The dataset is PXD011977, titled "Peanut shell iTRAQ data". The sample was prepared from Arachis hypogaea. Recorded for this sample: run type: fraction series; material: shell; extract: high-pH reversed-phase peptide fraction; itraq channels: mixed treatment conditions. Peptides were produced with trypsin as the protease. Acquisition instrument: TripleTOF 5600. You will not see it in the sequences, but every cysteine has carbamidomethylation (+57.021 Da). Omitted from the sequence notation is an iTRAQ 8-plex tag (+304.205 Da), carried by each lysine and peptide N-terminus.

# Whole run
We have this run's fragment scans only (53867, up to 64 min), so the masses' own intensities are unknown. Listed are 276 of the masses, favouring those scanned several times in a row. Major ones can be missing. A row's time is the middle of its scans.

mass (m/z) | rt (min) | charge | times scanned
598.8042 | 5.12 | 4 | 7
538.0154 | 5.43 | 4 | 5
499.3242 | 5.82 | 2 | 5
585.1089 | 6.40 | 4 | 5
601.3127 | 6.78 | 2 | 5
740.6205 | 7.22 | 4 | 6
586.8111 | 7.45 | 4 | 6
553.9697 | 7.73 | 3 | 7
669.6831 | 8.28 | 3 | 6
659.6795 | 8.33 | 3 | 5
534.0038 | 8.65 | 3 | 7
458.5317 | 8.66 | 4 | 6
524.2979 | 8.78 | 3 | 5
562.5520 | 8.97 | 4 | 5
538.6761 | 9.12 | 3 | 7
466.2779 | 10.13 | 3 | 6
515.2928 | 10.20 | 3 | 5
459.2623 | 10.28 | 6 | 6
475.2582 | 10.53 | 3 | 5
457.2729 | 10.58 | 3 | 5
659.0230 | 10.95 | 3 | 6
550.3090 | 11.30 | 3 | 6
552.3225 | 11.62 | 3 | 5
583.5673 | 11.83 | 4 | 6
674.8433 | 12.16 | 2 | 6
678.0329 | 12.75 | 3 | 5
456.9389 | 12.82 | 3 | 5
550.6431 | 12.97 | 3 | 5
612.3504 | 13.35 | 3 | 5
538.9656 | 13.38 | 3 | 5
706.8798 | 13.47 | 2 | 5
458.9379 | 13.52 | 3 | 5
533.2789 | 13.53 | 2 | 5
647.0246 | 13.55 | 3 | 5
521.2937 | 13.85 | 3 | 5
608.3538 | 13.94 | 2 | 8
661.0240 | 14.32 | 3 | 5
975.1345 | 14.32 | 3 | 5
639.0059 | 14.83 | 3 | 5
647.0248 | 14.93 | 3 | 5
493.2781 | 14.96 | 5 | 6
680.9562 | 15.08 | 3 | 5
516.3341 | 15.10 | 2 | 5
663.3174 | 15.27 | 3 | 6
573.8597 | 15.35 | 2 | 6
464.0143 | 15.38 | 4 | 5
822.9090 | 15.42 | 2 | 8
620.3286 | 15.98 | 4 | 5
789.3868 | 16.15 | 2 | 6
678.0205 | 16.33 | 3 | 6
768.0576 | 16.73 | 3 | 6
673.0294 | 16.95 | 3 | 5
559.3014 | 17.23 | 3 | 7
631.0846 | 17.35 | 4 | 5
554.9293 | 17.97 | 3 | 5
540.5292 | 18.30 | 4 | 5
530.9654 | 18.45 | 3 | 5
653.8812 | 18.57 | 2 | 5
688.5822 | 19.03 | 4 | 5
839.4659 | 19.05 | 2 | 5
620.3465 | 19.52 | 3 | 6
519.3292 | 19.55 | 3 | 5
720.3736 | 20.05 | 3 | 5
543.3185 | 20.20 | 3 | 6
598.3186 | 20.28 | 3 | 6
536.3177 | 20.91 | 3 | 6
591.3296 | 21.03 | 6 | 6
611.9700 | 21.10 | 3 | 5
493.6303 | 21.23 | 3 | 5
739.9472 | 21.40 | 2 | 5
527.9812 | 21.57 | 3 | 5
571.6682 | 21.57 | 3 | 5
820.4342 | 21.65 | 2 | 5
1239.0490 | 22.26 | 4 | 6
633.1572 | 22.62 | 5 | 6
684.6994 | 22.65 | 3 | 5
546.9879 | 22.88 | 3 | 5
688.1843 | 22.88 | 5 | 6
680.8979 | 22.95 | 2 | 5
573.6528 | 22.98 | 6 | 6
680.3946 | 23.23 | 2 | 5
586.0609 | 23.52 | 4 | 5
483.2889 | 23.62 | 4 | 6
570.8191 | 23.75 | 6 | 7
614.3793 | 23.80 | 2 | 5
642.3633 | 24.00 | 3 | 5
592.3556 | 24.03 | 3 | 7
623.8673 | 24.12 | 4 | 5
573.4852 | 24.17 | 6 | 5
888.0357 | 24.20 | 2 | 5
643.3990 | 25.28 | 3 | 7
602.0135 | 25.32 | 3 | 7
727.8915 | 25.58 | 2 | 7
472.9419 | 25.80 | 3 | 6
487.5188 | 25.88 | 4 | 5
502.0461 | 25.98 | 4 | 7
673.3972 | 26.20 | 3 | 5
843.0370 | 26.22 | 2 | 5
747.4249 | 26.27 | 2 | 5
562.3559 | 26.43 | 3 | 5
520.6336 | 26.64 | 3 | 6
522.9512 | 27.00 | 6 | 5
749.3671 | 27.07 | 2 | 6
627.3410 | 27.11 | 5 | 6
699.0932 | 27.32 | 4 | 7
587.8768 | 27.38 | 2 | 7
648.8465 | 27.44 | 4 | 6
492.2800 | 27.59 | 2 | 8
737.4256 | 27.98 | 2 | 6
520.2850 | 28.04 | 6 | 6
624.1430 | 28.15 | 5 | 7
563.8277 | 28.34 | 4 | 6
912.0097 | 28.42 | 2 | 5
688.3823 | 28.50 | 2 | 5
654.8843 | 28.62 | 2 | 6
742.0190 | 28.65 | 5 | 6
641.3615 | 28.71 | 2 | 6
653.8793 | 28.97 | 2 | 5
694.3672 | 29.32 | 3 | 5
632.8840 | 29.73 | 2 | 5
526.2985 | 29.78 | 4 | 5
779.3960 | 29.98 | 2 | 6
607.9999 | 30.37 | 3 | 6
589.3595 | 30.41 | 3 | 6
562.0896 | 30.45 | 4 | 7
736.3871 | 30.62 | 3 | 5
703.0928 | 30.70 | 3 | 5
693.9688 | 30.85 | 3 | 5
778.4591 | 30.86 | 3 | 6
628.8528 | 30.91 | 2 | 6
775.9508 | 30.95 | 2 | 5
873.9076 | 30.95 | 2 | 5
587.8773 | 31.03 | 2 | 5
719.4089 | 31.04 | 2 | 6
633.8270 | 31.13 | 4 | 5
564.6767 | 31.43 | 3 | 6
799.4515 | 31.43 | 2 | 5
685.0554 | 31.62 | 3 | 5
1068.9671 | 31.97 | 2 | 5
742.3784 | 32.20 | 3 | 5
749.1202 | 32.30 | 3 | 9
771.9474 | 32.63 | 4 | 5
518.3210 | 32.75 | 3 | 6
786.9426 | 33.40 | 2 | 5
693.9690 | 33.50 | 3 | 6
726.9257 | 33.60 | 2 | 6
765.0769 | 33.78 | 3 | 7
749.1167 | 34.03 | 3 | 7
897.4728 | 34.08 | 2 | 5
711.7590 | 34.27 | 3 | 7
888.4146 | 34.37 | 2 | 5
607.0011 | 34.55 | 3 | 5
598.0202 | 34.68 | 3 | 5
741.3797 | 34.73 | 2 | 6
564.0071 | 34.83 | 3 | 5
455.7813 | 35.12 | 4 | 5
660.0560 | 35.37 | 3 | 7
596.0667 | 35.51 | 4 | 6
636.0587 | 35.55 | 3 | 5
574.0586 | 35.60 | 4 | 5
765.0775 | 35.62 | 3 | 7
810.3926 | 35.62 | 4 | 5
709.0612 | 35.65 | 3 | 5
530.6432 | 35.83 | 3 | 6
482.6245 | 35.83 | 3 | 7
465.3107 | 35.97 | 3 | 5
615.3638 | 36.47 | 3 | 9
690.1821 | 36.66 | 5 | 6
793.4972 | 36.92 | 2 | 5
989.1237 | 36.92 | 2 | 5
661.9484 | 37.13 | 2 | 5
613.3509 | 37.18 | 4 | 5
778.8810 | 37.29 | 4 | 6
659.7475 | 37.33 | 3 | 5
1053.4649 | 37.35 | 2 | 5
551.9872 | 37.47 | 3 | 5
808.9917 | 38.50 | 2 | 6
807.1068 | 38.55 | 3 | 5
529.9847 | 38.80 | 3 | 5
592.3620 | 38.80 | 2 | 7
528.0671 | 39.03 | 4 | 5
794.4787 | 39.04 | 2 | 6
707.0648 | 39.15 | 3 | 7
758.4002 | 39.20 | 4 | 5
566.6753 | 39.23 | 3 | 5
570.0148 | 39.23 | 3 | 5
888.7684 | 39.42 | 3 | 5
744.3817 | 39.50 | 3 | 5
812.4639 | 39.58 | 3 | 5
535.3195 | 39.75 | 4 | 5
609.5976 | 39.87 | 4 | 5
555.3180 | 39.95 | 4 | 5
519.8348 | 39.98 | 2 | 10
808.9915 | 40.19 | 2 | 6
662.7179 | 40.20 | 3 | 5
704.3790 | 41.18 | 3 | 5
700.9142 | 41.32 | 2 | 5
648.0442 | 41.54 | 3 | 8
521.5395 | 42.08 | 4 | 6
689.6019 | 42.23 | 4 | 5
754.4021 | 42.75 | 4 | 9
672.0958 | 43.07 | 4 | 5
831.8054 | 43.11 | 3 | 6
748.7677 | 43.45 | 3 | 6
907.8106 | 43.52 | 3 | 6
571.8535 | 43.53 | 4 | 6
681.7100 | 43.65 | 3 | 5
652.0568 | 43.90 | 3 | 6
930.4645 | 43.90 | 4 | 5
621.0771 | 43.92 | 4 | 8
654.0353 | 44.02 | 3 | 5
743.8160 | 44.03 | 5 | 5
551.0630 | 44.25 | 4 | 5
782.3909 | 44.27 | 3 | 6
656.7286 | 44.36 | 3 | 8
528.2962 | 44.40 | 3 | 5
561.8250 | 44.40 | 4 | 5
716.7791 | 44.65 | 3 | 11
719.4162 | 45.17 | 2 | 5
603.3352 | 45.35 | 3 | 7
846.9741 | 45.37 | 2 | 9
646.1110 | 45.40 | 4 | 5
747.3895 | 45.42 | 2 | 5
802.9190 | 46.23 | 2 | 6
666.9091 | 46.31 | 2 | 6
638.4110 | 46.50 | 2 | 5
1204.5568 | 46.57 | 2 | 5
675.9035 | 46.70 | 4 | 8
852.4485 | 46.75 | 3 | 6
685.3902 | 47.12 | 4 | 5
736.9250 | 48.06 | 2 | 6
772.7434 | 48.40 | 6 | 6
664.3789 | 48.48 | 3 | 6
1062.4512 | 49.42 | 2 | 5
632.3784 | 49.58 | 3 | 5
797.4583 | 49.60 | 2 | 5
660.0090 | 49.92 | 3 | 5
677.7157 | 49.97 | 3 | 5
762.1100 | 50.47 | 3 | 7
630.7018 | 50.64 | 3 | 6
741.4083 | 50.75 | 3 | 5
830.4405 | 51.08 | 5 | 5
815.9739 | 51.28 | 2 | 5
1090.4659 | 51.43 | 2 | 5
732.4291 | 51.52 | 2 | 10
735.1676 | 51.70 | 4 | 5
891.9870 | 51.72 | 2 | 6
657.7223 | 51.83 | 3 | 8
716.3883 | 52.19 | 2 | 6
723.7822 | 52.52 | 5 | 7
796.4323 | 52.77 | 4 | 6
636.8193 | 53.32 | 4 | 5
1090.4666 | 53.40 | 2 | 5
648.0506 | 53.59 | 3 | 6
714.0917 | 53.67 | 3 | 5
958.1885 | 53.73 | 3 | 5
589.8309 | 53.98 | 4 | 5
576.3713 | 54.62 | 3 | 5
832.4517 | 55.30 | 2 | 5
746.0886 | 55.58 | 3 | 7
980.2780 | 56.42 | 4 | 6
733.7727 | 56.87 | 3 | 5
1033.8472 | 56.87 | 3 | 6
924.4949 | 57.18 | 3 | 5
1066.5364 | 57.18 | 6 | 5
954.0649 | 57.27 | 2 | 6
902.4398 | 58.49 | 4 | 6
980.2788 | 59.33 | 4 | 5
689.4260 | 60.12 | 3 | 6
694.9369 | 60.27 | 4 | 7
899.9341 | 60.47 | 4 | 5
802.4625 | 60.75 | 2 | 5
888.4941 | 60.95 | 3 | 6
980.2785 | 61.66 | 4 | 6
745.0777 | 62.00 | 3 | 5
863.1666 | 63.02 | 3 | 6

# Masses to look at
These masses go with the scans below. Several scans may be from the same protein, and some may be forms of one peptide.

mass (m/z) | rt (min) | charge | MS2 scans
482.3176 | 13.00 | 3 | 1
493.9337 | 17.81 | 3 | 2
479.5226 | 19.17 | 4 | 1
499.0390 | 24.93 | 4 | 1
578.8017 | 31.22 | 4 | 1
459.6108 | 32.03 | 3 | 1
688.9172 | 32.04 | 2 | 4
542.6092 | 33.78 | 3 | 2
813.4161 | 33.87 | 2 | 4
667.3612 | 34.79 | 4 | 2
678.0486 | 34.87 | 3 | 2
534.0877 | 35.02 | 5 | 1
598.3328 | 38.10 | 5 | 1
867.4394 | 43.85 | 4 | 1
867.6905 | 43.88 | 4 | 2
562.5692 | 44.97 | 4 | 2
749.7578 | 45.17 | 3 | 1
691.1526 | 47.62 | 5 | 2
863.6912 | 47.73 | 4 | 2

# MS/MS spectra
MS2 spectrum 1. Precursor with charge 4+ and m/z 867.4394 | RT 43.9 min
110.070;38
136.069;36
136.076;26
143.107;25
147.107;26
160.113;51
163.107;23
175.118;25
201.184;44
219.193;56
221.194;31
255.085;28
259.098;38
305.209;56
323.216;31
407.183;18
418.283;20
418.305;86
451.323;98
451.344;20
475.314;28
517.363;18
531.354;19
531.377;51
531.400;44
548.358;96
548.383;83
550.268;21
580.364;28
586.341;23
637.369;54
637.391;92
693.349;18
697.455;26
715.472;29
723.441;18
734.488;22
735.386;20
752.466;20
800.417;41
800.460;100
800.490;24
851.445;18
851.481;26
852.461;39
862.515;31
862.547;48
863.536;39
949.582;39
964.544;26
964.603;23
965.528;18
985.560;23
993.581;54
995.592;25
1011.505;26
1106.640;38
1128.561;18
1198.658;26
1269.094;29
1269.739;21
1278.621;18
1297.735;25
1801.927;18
Peaks accounted for:
  451.323 y1 +K
  580.364 y2 +E
  637.391 y3 +G
  800.460 y4 +Y
  418.305 b1 +I
  531.377 b2 +I
  715.472 b4 +PS
  862.547 b5 +F
  993.581 b6 +M
  1106.640 b7 +I
  697.455 b4-18
  1269.094 b22-17^2
  851.445 precursor-64^4
  110.070 immonium H
  136.076 immonium Y
Top candidate: IIPSFMIQGGDFTHGNGM(ox)GGESIYGEK [fairly confident]

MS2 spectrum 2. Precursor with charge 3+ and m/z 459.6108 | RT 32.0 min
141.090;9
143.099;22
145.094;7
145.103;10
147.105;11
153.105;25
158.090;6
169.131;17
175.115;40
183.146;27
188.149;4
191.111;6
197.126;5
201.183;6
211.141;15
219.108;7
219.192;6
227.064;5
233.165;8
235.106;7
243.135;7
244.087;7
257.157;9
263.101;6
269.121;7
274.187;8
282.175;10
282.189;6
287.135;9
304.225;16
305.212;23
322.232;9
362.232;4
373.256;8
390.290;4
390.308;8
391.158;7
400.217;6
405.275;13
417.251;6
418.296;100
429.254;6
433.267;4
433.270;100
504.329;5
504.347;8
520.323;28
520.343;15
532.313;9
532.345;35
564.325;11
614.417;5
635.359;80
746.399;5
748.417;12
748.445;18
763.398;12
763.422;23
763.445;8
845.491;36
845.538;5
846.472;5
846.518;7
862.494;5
Peaks accounted for:
  274.187 y2 +VR
  373.256 y3 +V
  520.323 y4 +F
  635.359 y5 +D
  418.296 b1 +L
  614.417 b3 +PV
  158.090 y1-17
  257.157 y2-17
  391.158 QDF internal
  305.212 tag ion
Top candidate: LPVQDFVVR [confident]

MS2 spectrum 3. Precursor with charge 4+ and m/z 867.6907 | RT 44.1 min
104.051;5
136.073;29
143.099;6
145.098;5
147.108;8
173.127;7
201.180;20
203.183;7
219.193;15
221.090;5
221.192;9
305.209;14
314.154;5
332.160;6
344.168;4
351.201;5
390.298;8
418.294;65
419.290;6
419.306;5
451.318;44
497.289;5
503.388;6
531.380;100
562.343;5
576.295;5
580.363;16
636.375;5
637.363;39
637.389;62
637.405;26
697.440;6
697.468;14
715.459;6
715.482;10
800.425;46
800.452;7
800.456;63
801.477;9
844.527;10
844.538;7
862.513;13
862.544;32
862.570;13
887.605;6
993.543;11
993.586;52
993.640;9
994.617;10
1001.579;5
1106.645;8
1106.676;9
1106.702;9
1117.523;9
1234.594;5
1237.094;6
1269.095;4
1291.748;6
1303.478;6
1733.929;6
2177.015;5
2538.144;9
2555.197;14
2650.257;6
Compared with scan 1, this peptide measures about 1.01 Da heavier. Shared peaks include that scan's b4, b5, b6, b7, y1, y2, y3 and y4.
Peaks accounted for:
  451.318 y1 +K
  580.363 y2 +E
  637.389 y3 +G
  800.452 y4 +Y
  2177.015 y18
  1117.523 y19^2 +G
  418.294 b1 +I
  531.380 b2 +I
  715.459 b4 +PS
  862.544 b5 +F
  993.586 b6 +M
  1106.645 b7 +I
  1291.748 b9 +QG
  1234.594 b21^2
  2555.197 b22 +S
  562.343 y2-18
  697.468 b4-18
  844.527 b5-18
  2538.144 b22-17
  1269.095 b22-18^2
  2650.257 b23-18
  390.298 a1
  503.388 a2
  314.154 PSF-18 internal
  332.160 PSF internal
  104.051 immonium M
  136.073 immonium Y
Top candidate: IIPSFMIQGGDFTHGN(deam)GM(ox)GGESIYGEK [tentative] / IIPSFMIQGGDFTH(ox)GN(deam)GMGGESIYGEK [doubtful]
Positional isomers that this scan does not fully resolve.

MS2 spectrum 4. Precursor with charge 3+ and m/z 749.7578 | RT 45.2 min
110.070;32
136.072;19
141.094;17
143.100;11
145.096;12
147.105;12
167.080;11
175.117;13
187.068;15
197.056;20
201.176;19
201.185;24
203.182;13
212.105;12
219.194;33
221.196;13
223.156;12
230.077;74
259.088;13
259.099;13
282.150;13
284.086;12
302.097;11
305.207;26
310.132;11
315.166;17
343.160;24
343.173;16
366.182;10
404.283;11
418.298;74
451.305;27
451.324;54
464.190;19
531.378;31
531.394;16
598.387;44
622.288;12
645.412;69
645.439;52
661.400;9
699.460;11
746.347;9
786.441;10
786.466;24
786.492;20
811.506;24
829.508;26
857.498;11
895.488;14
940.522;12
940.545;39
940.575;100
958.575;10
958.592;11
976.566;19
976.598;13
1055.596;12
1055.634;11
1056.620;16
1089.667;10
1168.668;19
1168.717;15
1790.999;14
Peaks accounted for:
  451.324 y1 +K
  598.387 y2 +F
  786.466 y4 +ST
  857.498 y5 +A
  418.298 b1 +I
  531.378 b2 +L
  645.412 b3 +N
  829.508 b5 +PS
  976.566 b6 +F
  1089.667 b7 +L
  811.506 b5-18
  958.575 b6-18
  284.086 DGE-18 internal
  302.097 DGE internal
Top candidate: ILNPSFLDGEASTFK [confident]

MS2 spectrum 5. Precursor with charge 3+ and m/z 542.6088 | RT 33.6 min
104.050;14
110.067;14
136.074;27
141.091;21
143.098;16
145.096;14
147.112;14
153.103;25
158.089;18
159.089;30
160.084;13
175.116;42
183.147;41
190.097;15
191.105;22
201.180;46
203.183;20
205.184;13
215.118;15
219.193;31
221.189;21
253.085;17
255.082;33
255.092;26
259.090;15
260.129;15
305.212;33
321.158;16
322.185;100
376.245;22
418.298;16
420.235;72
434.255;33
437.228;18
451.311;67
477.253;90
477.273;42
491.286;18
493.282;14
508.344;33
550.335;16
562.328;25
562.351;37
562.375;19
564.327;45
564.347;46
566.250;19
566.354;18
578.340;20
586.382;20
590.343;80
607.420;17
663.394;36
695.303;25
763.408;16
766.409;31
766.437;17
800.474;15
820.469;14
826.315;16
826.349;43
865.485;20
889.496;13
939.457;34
Peaks accounted for:
  175.116 y1 +R
  322.185 y2 +F
  566.250 y4 +ED
  695.303 y5 +E
  826.349 y6 +M
  420.235 b1 +D
  477.253 b2 +G
  590.343 b3 +L
  800.474 b5 +PL
  158.089 y1-17
  562.351 a3
  104.050 immonium M
  305.212 tag ion
Top candidate: DGLPLMEEDFR [confident]

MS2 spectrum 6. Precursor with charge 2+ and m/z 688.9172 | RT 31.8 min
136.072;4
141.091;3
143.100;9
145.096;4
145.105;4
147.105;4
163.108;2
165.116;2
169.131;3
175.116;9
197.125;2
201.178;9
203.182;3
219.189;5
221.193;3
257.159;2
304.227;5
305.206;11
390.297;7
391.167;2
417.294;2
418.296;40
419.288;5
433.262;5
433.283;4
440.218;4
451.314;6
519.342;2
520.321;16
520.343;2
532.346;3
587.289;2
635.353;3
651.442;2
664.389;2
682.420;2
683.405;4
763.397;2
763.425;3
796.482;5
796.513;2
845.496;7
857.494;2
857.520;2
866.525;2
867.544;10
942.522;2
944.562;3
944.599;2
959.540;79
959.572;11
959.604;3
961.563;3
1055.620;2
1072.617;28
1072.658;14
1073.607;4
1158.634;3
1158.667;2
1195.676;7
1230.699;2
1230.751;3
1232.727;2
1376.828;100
Same neutral mass as scan 2, in a different charge state and at about the same time. Recurring here: that scan's b1, y4 and y5.
Peaks accounted for:
  175.116 y1 +R
  520.321 y4 +FVV
  635.353 y5 +D
  763.397 y6 +Q
  959.540 y8 +PV
  418.296 b1 +L
  857.494 b5
  257.159 y2-17
  942.522 y8-17
  390.297 a1
Top candidate: LPVQDFVVR [fairly confident]

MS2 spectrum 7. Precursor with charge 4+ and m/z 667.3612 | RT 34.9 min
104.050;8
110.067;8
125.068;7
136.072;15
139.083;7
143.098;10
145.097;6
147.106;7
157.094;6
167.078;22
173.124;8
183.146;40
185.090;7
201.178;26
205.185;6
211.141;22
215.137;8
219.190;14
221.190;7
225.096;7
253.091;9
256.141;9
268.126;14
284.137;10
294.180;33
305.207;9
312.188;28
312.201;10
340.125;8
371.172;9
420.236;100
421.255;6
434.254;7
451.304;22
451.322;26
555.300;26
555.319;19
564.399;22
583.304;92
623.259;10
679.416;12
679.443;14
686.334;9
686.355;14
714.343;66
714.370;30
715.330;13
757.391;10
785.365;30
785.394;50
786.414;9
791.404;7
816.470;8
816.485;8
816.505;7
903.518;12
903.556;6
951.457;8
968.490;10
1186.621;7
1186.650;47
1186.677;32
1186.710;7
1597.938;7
Peaks accounted for:
  451.322 y1 +K
  564.399 y2 +L
  679.416 y3 +D
  816.485 y4 +H
  903.518 y5 +S
  1186.650 y7 +PW
  420.236 b1 +D
  583.304 b2 +Y
  714.343 b3 +M
  785.394 b4 +A
  951.457 b6-18
  555.300 a2
  686.355 a3
  215.137 IT internal
  225.096 SH internal
  253.091 HD internal
  284.137 PW internal
  340.125 SHD internal
  371.172 PWS internal
  623.259 PWSHD internal
  104.050 immonium M
Top candidate: DYMAPSTPITVPWSHDLK [confident]

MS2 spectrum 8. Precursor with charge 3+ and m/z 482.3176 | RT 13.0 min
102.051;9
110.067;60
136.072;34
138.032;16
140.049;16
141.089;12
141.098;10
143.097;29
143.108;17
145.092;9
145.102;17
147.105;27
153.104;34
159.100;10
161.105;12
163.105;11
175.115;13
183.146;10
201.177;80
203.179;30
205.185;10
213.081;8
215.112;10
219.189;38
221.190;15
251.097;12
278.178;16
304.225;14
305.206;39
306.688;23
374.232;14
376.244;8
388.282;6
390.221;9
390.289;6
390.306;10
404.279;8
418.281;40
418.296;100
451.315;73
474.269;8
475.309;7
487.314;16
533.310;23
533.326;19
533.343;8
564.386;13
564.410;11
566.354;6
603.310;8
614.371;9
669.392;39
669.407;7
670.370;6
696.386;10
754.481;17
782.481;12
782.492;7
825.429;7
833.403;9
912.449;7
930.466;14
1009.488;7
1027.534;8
Peaks accounted for:
  451.315 y1 +K
  564.410 y2 +I
  418.296 b1 +L
  278.178 b2^2 +H
  306.688 b3^2 +G
  669.392 b4 +G
  782.481 b5 +L
  390.306 a1
  754.481 a5
Top candidate: LHGGLVIK [confident]

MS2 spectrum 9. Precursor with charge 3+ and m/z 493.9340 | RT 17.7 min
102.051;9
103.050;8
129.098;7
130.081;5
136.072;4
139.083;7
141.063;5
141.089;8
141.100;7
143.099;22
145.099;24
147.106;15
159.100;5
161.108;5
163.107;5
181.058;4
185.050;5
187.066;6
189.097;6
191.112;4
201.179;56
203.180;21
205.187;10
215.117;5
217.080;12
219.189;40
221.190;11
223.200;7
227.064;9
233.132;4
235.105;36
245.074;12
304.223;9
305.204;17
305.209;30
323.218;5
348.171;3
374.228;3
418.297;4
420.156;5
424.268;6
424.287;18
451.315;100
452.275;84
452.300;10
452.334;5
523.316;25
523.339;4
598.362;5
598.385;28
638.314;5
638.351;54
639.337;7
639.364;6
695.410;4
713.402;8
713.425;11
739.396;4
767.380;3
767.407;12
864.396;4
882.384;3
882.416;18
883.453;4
Peaks accounted for:
  451.315 y1 +K
  598.385 y2 +F
  713.402 y3 +N(deam)
  452.275 b1 +F
  523.316 b2 +A
  638.351 b3 +D
  767.380 b4 +E
  882.416 b5 +N(deam)
  864.396 b5-18
  424.287 a1
  305.209 tag ion
Top candidate: FADEN(deam)FK [confident]

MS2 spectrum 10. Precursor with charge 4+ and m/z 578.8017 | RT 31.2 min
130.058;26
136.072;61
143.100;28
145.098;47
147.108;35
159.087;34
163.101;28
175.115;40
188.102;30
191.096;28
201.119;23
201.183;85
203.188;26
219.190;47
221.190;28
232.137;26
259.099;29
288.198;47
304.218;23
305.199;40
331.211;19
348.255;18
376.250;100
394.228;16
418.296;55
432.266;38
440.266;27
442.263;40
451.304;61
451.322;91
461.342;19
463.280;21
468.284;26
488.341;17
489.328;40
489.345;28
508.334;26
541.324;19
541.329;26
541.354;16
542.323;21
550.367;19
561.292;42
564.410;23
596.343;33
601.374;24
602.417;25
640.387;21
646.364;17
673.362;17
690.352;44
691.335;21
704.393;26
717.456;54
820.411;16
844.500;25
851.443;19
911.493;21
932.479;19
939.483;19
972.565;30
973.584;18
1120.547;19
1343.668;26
Peaks accounted for:
  175.115 y1 +R
  331.211 y3 +GV
  561.292 y5 +ET
  690.352 y6 +E
  932.479 y8 +LE
  1120.547 y10 +TS
  376.250 b1 +A
  489.328 b2 +L
  602.417 b3 +I
  717.456 b4 +D
  348.255 a1
  461.342 a2
Top candidate: ALIDATSSETSLEEETGVR [confident]

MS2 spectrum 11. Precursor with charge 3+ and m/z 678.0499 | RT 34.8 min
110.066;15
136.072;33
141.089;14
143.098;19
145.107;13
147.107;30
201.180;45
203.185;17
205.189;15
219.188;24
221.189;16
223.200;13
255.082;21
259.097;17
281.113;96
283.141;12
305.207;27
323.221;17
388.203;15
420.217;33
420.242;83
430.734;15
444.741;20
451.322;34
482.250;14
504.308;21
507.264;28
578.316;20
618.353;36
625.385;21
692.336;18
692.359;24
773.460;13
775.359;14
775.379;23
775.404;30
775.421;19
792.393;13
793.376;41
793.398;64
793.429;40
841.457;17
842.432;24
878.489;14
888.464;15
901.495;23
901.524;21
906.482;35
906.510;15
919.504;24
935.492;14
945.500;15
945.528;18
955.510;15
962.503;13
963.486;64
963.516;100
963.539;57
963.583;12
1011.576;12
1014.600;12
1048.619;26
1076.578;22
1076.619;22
Peaks accounted for:
  451.322 y1 +K
  625.385 y3 +SS
  901.495 y5 +EF
  504.308 b2 +AQ
  618.353 b3 +N
  919.504 b6 +LTS
  1014.600 b7-18
Top candidate: AQNLTSLVEFSSK [fairly confident]

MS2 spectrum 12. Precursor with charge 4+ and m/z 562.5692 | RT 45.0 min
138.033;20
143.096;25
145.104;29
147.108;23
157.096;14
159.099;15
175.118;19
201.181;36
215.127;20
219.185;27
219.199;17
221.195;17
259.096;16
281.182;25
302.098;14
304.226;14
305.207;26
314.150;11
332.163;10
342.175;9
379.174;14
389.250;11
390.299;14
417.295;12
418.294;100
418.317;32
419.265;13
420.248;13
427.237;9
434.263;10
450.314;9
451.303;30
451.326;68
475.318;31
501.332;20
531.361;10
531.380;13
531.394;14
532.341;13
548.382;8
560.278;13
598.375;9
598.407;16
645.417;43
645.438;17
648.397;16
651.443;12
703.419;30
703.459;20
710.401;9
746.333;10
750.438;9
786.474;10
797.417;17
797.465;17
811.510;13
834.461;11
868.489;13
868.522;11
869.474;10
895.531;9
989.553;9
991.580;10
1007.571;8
The same neutral mass as scan 4, at another charge and at about the same time. The peaks in common include that scan's b1, b2, b3, y1, y2 and y4.
Peaks accounted for:
  451.326 y1 +K
  598.375 y2 +F
  786.474 y4 +ST
  418.294 b1 +I
  531.380 b2 +L
  645.417 b3 +N
  420.248 y5-18^2
  811.510 b5-18
  390.299 a1
  302.098 DGE internal
Top candidate: ILNPSFLDGEASTFK [fairly confident]

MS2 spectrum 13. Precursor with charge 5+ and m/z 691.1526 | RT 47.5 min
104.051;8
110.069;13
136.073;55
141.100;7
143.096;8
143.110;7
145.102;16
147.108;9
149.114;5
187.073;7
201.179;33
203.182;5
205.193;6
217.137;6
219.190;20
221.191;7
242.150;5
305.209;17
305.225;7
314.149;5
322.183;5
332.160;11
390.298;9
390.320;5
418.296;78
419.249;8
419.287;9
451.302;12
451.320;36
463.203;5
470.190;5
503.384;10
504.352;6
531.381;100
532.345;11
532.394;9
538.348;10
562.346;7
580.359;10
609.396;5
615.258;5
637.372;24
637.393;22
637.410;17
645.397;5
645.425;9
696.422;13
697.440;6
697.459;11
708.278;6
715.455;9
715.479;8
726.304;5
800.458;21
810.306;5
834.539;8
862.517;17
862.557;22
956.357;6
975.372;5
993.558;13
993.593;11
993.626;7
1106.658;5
Relative to scan 1, the neutral mass is about 15.00 Da lighter. The peaks in common include scan 1's b2, b4, b6, b7, y1, y2, y3 and y4.
Peaks accounted for:
  451.320 y1 +K
  580.359 y2 +E
  637.393 y3 +G
  800.458 y4 +Y
  418.296 b1 +I
  531.381 b2 +I
  715.455 b4 +PS
  862.517 b5 +F
  993.558 b6 +M
  1106.658 b7 +I
  562.346 y2-18
  697.459 b4-18
  390.298 a1
  503.384 a2
  834.539 a5
  187.073 GE internal
  242.150 IQ internal
  314.149 PSF-18 internal
  332.160 PSF internal
  463.203 PSFM internal
  104.051 immonium M
  110.069 immonium H
  136.073 immonium Y
Top candidate: IIPSFMIQGGDFTHGN(deam)GMGGESIYGEK [leaning] / IIPSFMIQGGDFTHGNGMGGESIYGEK selected as M+1 [doubtful]
The 1 Da shift has two readings: isotope or deamidation.

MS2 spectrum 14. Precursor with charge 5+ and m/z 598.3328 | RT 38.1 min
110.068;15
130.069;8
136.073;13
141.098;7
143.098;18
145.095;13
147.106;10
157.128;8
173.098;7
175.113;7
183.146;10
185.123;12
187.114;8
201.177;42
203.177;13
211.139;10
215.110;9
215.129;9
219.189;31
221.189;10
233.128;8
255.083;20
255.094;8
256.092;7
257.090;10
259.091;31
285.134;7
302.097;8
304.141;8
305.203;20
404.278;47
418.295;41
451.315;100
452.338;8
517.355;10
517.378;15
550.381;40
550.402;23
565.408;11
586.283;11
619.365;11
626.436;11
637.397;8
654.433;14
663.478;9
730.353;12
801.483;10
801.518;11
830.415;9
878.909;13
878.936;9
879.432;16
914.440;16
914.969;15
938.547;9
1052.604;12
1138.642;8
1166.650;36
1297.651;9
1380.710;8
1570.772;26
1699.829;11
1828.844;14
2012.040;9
Peaks accounted for:
  451.315 y1 +K
  550.381 y2 +V
  663.478 y3 +I
  404.278 b1 +V
  517.355 b2 +L
  654.433 b3 +H
  801.483 b4 +F
  938.547 b5 +H
  1052.604 b6 +N
  1166.650 b7 +N
  1570.772 b11
  1699.829 b12 +E
  878.909 b13^2 +G
  586.283 b13^3
  914.440 b14^2 +A
  1380.710 b9-18
  626.436 a3
  1138.642 a7
  302.097 GDE internal
  110.068 immonium H
Top candidate: VLHFHNNMTGDEGALAIAEIVK [confident]

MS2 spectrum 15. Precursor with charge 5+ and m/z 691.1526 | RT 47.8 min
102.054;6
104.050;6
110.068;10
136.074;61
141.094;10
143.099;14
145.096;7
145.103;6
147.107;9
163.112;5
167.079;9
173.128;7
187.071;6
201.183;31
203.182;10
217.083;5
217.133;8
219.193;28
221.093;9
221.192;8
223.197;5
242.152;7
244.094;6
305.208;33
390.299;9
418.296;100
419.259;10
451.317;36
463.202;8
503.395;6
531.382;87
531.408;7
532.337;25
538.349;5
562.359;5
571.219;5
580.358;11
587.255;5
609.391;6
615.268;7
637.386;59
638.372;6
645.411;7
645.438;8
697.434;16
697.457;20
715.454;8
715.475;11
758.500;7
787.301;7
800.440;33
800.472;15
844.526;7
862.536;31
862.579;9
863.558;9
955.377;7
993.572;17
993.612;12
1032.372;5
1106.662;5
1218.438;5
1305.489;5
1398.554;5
Against scan 1, the neutral mass is about 15.00 Da lighter. Recurring here: that scan's b2, b4, b5, b6, b7, y1, y2 and y3.
Peaks accounted for:
  451.317 y1 +K
  580.358 y2 +E
  637.386 y3 +G
  800.440 y4 +Y
  418.296 b1 +I
  531.382 b2 +I
  715.475 b4 +PS
  862.536 b5 +F
  993.572 b6 +M
  1106.662 b7 +I
  562.359 y2-18
  697.457 b4-18
  844.526 b5-18
  390.299 a1
  503.395 a2
  187.071 GE internal
  217.083 ES internal
  221.093 YG internal
  242.152 IQ internal
  244.094 GGE internal
  463.202 PSFM internal
  102.054 immonium E
  104.050 immonium M
  110.068 immonium H
  136.074 immonium Y
Top candidate: IIPSFMIQGGDFTHGN(deam)GMGGESIYGEK [leaning] / IIPSFMIQGGDFTHGNGMGGESIYGEK selected as M+1 [doubtful]
The 1 Da shift has two readings: isotope or deamidation.

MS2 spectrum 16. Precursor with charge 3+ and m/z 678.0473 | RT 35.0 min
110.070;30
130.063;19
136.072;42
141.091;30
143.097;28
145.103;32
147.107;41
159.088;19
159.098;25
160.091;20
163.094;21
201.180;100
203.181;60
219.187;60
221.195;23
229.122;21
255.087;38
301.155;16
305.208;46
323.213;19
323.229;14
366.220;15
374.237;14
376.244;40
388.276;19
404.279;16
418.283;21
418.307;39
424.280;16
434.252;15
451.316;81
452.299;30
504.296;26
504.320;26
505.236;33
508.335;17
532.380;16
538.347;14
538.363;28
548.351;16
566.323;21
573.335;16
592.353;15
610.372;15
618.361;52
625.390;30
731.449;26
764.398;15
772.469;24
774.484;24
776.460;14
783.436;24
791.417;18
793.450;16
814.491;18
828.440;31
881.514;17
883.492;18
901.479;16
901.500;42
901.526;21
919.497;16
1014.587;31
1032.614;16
The same precursor as scan 11 and at about the same time. Shared peaks include scan 11's b2, b3, y1, y3 and y5.
Peaks accounted for:
  451.316 y1 +K
  538.347 y2 +S
  625.390 y3 +S
  772.469 y4 +F
  901.500 y5 +E
  376.244 b1 +A
  504.320 b2 +Q
  618.361 b3 +N
  731.449 b4 +L
  1032.614 b7 +TSL
  883.492 y5-18
  814.491 b5-18
  901.526 b6-18
  1014.587 b7-18
Top candidate: AQNLTSLVEFSSK [fairly confident]

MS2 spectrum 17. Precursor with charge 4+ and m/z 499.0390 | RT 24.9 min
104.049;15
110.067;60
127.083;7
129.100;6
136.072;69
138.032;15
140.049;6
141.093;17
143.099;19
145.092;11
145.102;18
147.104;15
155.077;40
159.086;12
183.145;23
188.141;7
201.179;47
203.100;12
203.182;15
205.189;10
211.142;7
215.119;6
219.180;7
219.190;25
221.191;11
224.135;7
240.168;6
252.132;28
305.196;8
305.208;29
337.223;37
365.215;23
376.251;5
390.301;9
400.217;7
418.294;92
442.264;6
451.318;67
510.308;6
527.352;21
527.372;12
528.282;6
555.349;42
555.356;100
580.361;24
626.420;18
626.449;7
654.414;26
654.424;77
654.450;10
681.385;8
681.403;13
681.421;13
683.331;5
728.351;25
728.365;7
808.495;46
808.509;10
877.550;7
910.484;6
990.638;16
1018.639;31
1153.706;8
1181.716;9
Peaks accounted for:
  451.318 y1 +K
  580.361 y2 +E
  681.403 y3 +T
  418.294 b1 +L
  555.356 b2 +H
  654.424 b3 +V
  808.495 b5 +PG
  1018.639 b7 +PL
  1181.716 b8 +Y
  390.301 a1
  527.352 a2
  626.420 a3
  990.638 a7
  1153.706 a8
  252.132 PGP internal
  528.282 PGPLY internal
Top candidate: LHVPGPLYMTEK [confident]

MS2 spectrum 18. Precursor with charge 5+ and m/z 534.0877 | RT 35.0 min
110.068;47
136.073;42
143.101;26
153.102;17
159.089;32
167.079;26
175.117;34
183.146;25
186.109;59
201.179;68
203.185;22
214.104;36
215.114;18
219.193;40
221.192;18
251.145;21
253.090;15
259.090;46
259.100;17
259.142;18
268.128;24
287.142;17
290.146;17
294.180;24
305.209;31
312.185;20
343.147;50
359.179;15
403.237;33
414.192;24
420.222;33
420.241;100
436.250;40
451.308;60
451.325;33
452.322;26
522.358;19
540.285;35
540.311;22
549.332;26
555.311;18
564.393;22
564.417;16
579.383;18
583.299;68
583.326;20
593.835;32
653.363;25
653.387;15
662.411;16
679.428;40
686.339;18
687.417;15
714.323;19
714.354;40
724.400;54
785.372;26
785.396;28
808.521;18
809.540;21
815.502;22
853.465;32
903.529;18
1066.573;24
Same neutral mass as scan 7, at another charge and at about the same time. Shared peaks include scan 7's b1, b2, b3, y1, y2, y3 and y5.
Peaks accounted for:
  451.325 y1 +K
  564.393 y2 +L
  679.428 y3 +D
  903.529 y5 +SH
  593.835 y7^2 +PW
  420.241 b1 +D
  583.299 b2 +Y
  714.354 b3 +M
  785.372 b4 +A
  662.411 y3-17
  555.311 a2
  686.339 a3
  136.073 immonium Y
  159.089 immonium W
Top candidate: DYMAPSTPITVPWSHDLK [confident]

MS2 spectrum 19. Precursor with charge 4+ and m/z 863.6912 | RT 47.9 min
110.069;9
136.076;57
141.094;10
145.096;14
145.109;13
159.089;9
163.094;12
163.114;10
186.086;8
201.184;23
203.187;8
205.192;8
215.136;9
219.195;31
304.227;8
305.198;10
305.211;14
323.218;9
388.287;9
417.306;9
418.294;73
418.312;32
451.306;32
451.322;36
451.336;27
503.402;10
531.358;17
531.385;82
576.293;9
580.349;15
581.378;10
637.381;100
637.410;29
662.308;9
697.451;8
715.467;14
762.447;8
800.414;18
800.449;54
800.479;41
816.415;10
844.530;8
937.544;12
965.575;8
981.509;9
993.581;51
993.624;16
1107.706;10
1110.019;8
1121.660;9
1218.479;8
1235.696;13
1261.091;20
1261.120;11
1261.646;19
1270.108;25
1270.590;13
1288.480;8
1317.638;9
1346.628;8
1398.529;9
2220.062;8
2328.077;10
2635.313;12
Compared with scan 1, this peptide measures about 14.99 Da lighter. Shared peaks include that scan's b2, b4, b6, y1, y2, y3 and y4.
Peaks accounted for:
  451.322 y1 +K
  580.349 y2 +E
  637.381 y3 +G
  800.449 y4 +Y
  418.294 b1 +I
  531.385 b2 +I
  715.467 b4 +PS
  993.581 b6 +FM
  1270.108 b22^2
  2328.077 y20-18
  697.451 b4-18
  844.530 b5-18
  1261.091 b22-18^2
  1317.638 b23-18^2
  186.086 QG internal
  110.069 immonium H
  136.076 immonium Y
Top candidate: IIPSFMIQGGDFTHGN(deam)GMGGESIYGEK [tentative] / IIPSFMIQ(deam)GGDFTHGNGMGGESIYGEK [doubtful] / IIPSFMIQGGDFTHGNGMGGESIYGEK selected as M+1 [doubtful]

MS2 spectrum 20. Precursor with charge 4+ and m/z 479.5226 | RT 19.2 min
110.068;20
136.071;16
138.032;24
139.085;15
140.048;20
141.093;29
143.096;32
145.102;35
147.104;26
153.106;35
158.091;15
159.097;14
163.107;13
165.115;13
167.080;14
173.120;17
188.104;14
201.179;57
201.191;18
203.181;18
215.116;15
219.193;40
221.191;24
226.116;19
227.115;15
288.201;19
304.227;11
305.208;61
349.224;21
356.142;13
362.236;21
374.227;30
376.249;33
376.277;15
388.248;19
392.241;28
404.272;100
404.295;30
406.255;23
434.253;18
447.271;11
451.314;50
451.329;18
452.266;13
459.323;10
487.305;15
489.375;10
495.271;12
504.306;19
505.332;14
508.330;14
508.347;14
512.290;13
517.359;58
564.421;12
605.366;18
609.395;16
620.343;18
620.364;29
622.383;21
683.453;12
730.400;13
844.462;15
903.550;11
Peaks accounted for:
  288.201 y2 +IR
  512.290 y4 +HS
  215.116 y5^3 +M
  406.255 b1 +T
  505.332 b2 +V
  620.364 b3 +D
  158.091 y1-17
  495.271 y4-17
Top candidate: TVDVGAPQLSMHSIR [fairly confident]

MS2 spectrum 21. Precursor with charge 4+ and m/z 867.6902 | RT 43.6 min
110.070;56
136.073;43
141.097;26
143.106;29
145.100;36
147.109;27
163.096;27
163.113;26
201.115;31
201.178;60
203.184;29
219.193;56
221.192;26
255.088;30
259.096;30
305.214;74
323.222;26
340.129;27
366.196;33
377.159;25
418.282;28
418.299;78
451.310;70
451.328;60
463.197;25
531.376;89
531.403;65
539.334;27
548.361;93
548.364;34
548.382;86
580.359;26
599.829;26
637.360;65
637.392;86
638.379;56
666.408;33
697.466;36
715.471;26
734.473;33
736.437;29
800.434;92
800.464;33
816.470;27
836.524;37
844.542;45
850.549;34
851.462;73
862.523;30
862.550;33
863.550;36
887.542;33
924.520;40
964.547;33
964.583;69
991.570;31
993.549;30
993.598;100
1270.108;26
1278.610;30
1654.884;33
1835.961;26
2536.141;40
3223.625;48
Against scan 1, the neutral mass is about 1.00 Da heavier. The peaks in common include that scan's b1, b2, b4, y2 and y3.
Peaks accounted for:
  451.310 y1 +K
  580.359 y2 +E
  637.392 y3 +G
  800.434 y4 +Y
  418.299 b1 +I
  531.376 b2 +I
  715.471 b4 +PS
  862.523 b5 +F
  697.466 b4-18
  991.570 b6-18
  110.070 immonium H
  136.073 immonium Y
Top candidate: IIPSFM(ox)IQGGDFTHGN(deam)GMGGESIYGEK [tentative] / IIPSFM(ox)IQGGDFTHGNGMGGESIYGEK selected as M+1 [doubtful] / IIPSFMIQGGDFTHGNGM(ox)GGESIYGEK selected as M+1 [doubtful]

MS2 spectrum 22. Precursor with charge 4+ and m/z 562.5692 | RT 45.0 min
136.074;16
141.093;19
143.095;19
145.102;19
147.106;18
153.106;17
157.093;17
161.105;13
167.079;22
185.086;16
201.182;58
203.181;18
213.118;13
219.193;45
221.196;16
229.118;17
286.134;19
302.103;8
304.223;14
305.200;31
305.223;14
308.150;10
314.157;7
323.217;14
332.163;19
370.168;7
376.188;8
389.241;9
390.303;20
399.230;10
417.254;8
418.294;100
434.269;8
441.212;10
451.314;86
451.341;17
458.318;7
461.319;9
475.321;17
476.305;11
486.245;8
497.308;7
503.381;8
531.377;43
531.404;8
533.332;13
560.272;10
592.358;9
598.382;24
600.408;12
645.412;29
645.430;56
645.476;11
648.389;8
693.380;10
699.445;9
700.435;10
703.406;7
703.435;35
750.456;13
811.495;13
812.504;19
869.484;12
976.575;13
The same precursor as scan 12 and at about the same time. The peaks in common include scan 12's b1, b2, b3, y1 and y2.
Peaks accounted for:
  451.314 y1 +K
  598.382 y2 +F
  418.294 b1 +I
  531.377 b2 +L
  645.430 b3 +N
  976.575 b6 +PSF
  811.495 b5-18
  390.303 a1
  503.381 a2
  560.272 PSFLD internal
Top candidate: ILNPSFLDGEASTFK [confident]

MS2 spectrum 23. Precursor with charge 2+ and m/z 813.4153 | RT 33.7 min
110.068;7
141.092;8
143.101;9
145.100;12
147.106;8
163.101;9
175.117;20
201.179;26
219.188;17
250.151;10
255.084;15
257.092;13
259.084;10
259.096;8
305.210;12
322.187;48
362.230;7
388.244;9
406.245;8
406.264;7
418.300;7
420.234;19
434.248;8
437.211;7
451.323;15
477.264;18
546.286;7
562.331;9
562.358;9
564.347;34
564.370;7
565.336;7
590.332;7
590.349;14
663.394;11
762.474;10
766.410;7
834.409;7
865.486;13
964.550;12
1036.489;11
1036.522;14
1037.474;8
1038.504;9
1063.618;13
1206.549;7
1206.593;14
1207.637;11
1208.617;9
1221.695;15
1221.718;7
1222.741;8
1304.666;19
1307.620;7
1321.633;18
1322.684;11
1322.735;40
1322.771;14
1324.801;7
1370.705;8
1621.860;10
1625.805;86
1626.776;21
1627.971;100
The same neutral mass as scan 5, at another charge and at about the same time. The peaks in common include scan 5's b1, b2, b3, y1 and y2.
Peaks accounted for:
  175.117 y1 +R
  322.187 y2 +F
  437.211 y3 +D
  1036.489 y8
  1206.593 y10 +GL
  420.234 b1 +D
  477.264 b2 +G
  590.349 b3 +L
  562.358 a3
Top candidate: DGLPLMEEDFR [confident]

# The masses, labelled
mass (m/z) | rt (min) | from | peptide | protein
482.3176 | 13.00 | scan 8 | LHGGLVIK | Aspartyl aminopeptidase (A0A445ATI1)
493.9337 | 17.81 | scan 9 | FADEN(deam)FK | Peptidyl-prolyl cis-trans isomerase (A0A445EW07)
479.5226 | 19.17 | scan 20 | TVDVGAPQLSMHSIR | Aspartyl aminopeptidase (A0A445ATI1)
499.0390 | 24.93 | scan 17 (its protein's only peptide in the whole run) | LHVPGPLYMTEK | Agmatine deiminase (A0A445EJP7) (rests on one peptide)
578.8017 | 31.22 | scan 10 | ALIDATSSETSLEEETGVR | Aspartyl aminopeptidase (A0A445ATI1)
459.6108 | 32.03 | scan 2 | LPVQDFVVR | Aspartyl aminopeptidase (A0A445ATI1)
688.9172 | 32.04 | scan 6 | LPVQDFVVR | Aspartyl aminopeptidase (A0A445ATI1)
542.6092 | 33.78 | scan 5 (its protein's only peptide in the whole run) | DGLPLMEEDFR | UDP-glucuronate decarboxylase (A0A445A9Z7) (rests on one peptide)
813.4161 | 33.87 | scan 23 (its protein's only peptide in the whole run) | DGLPLMEEDFR | UDP-glucuronate decarboxylase (A0A445A9Z7) (rests on one peptide)
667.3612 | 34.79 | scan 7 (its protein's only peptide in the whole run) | DYMAPSTPITVPWSHDLK | Inosine-5'-monophosphate dehydrogenase (A0A445EAD2) (rests on one peptide)
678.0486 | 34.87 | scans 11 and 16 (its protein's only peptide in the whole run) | AQNLTSLVEFSSK | Protein THYLAKOID FORMATION1 (A0A445BXC6) (rests on one peptide)
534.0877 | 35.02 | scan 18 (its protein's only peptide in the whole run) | DYMAPSTPITVPWSHDLK | Inosine-5'-monophosphate dehydrogenase (A0A445EAD2) (rests on one peptide)
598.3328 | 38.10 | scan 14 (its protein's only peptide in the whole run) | VLHFHNNMTGDEGALAIAEIVK | RAN GTPase-activating protein (A0A444XVP1) (rests on one peptide)
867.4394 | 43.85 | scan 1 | IIPSFMIQGGDFTHGNGM(ox)GGESIYGEK | Peptidyl-prolyl cis-trans isomerase (A0A445EW07)
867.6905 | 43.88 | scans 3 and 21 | IIPSFMIQGGDFTHGN(deam)GM(ox)GGESIYGEK (uncertain) | Peptidyl-prolyl cis-trans isomerase (A0A445EW07), if the peptide is right
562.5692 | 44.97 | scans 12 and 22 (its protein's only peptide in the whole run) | ILNPSFLDGEASTFK | Heparanase-like protein (A0A445DVD3) (rests on one peptide)
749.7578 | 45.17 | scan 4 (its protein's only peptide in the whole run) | ILNPSFLDGEASTFK | Heparanase-like protein (A0A445DVD3) (rests on one peptide)
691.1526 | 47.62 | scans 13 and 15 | IIPSFMIQGGDFTHGN(deam)GMGGESIYGEK (uncertain) | Peptidyl-prolyl cis-trans isomerase (A0A445EW07)
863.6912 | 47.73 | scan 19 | IIPSFMIQGGDFTHGN(deam)GMGGESIYGEK (uncertain) | Peptidyl-prolyl cis-trans isomerase (A0A445EW07), if the peptide is right

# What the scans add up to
- Scans 1, 9, 13, 15 and 21: 2 peptides of Peptidyl-prolyl cis-trans isomerase (Ahy_A01g004413, A0A445EW07). These scans cover residues 91-124 of its 201 residues. Scans 3 and 19 may belong here too.
- Scans 2, 6, 8, 10 and 20: 4 peptides of Aspartyl aminopeptidase (Ahy_B01g054211, A0A445ATI1). These scans cover residues 282-300, 375-382, 408-416 and 437-451 of its 484 residues.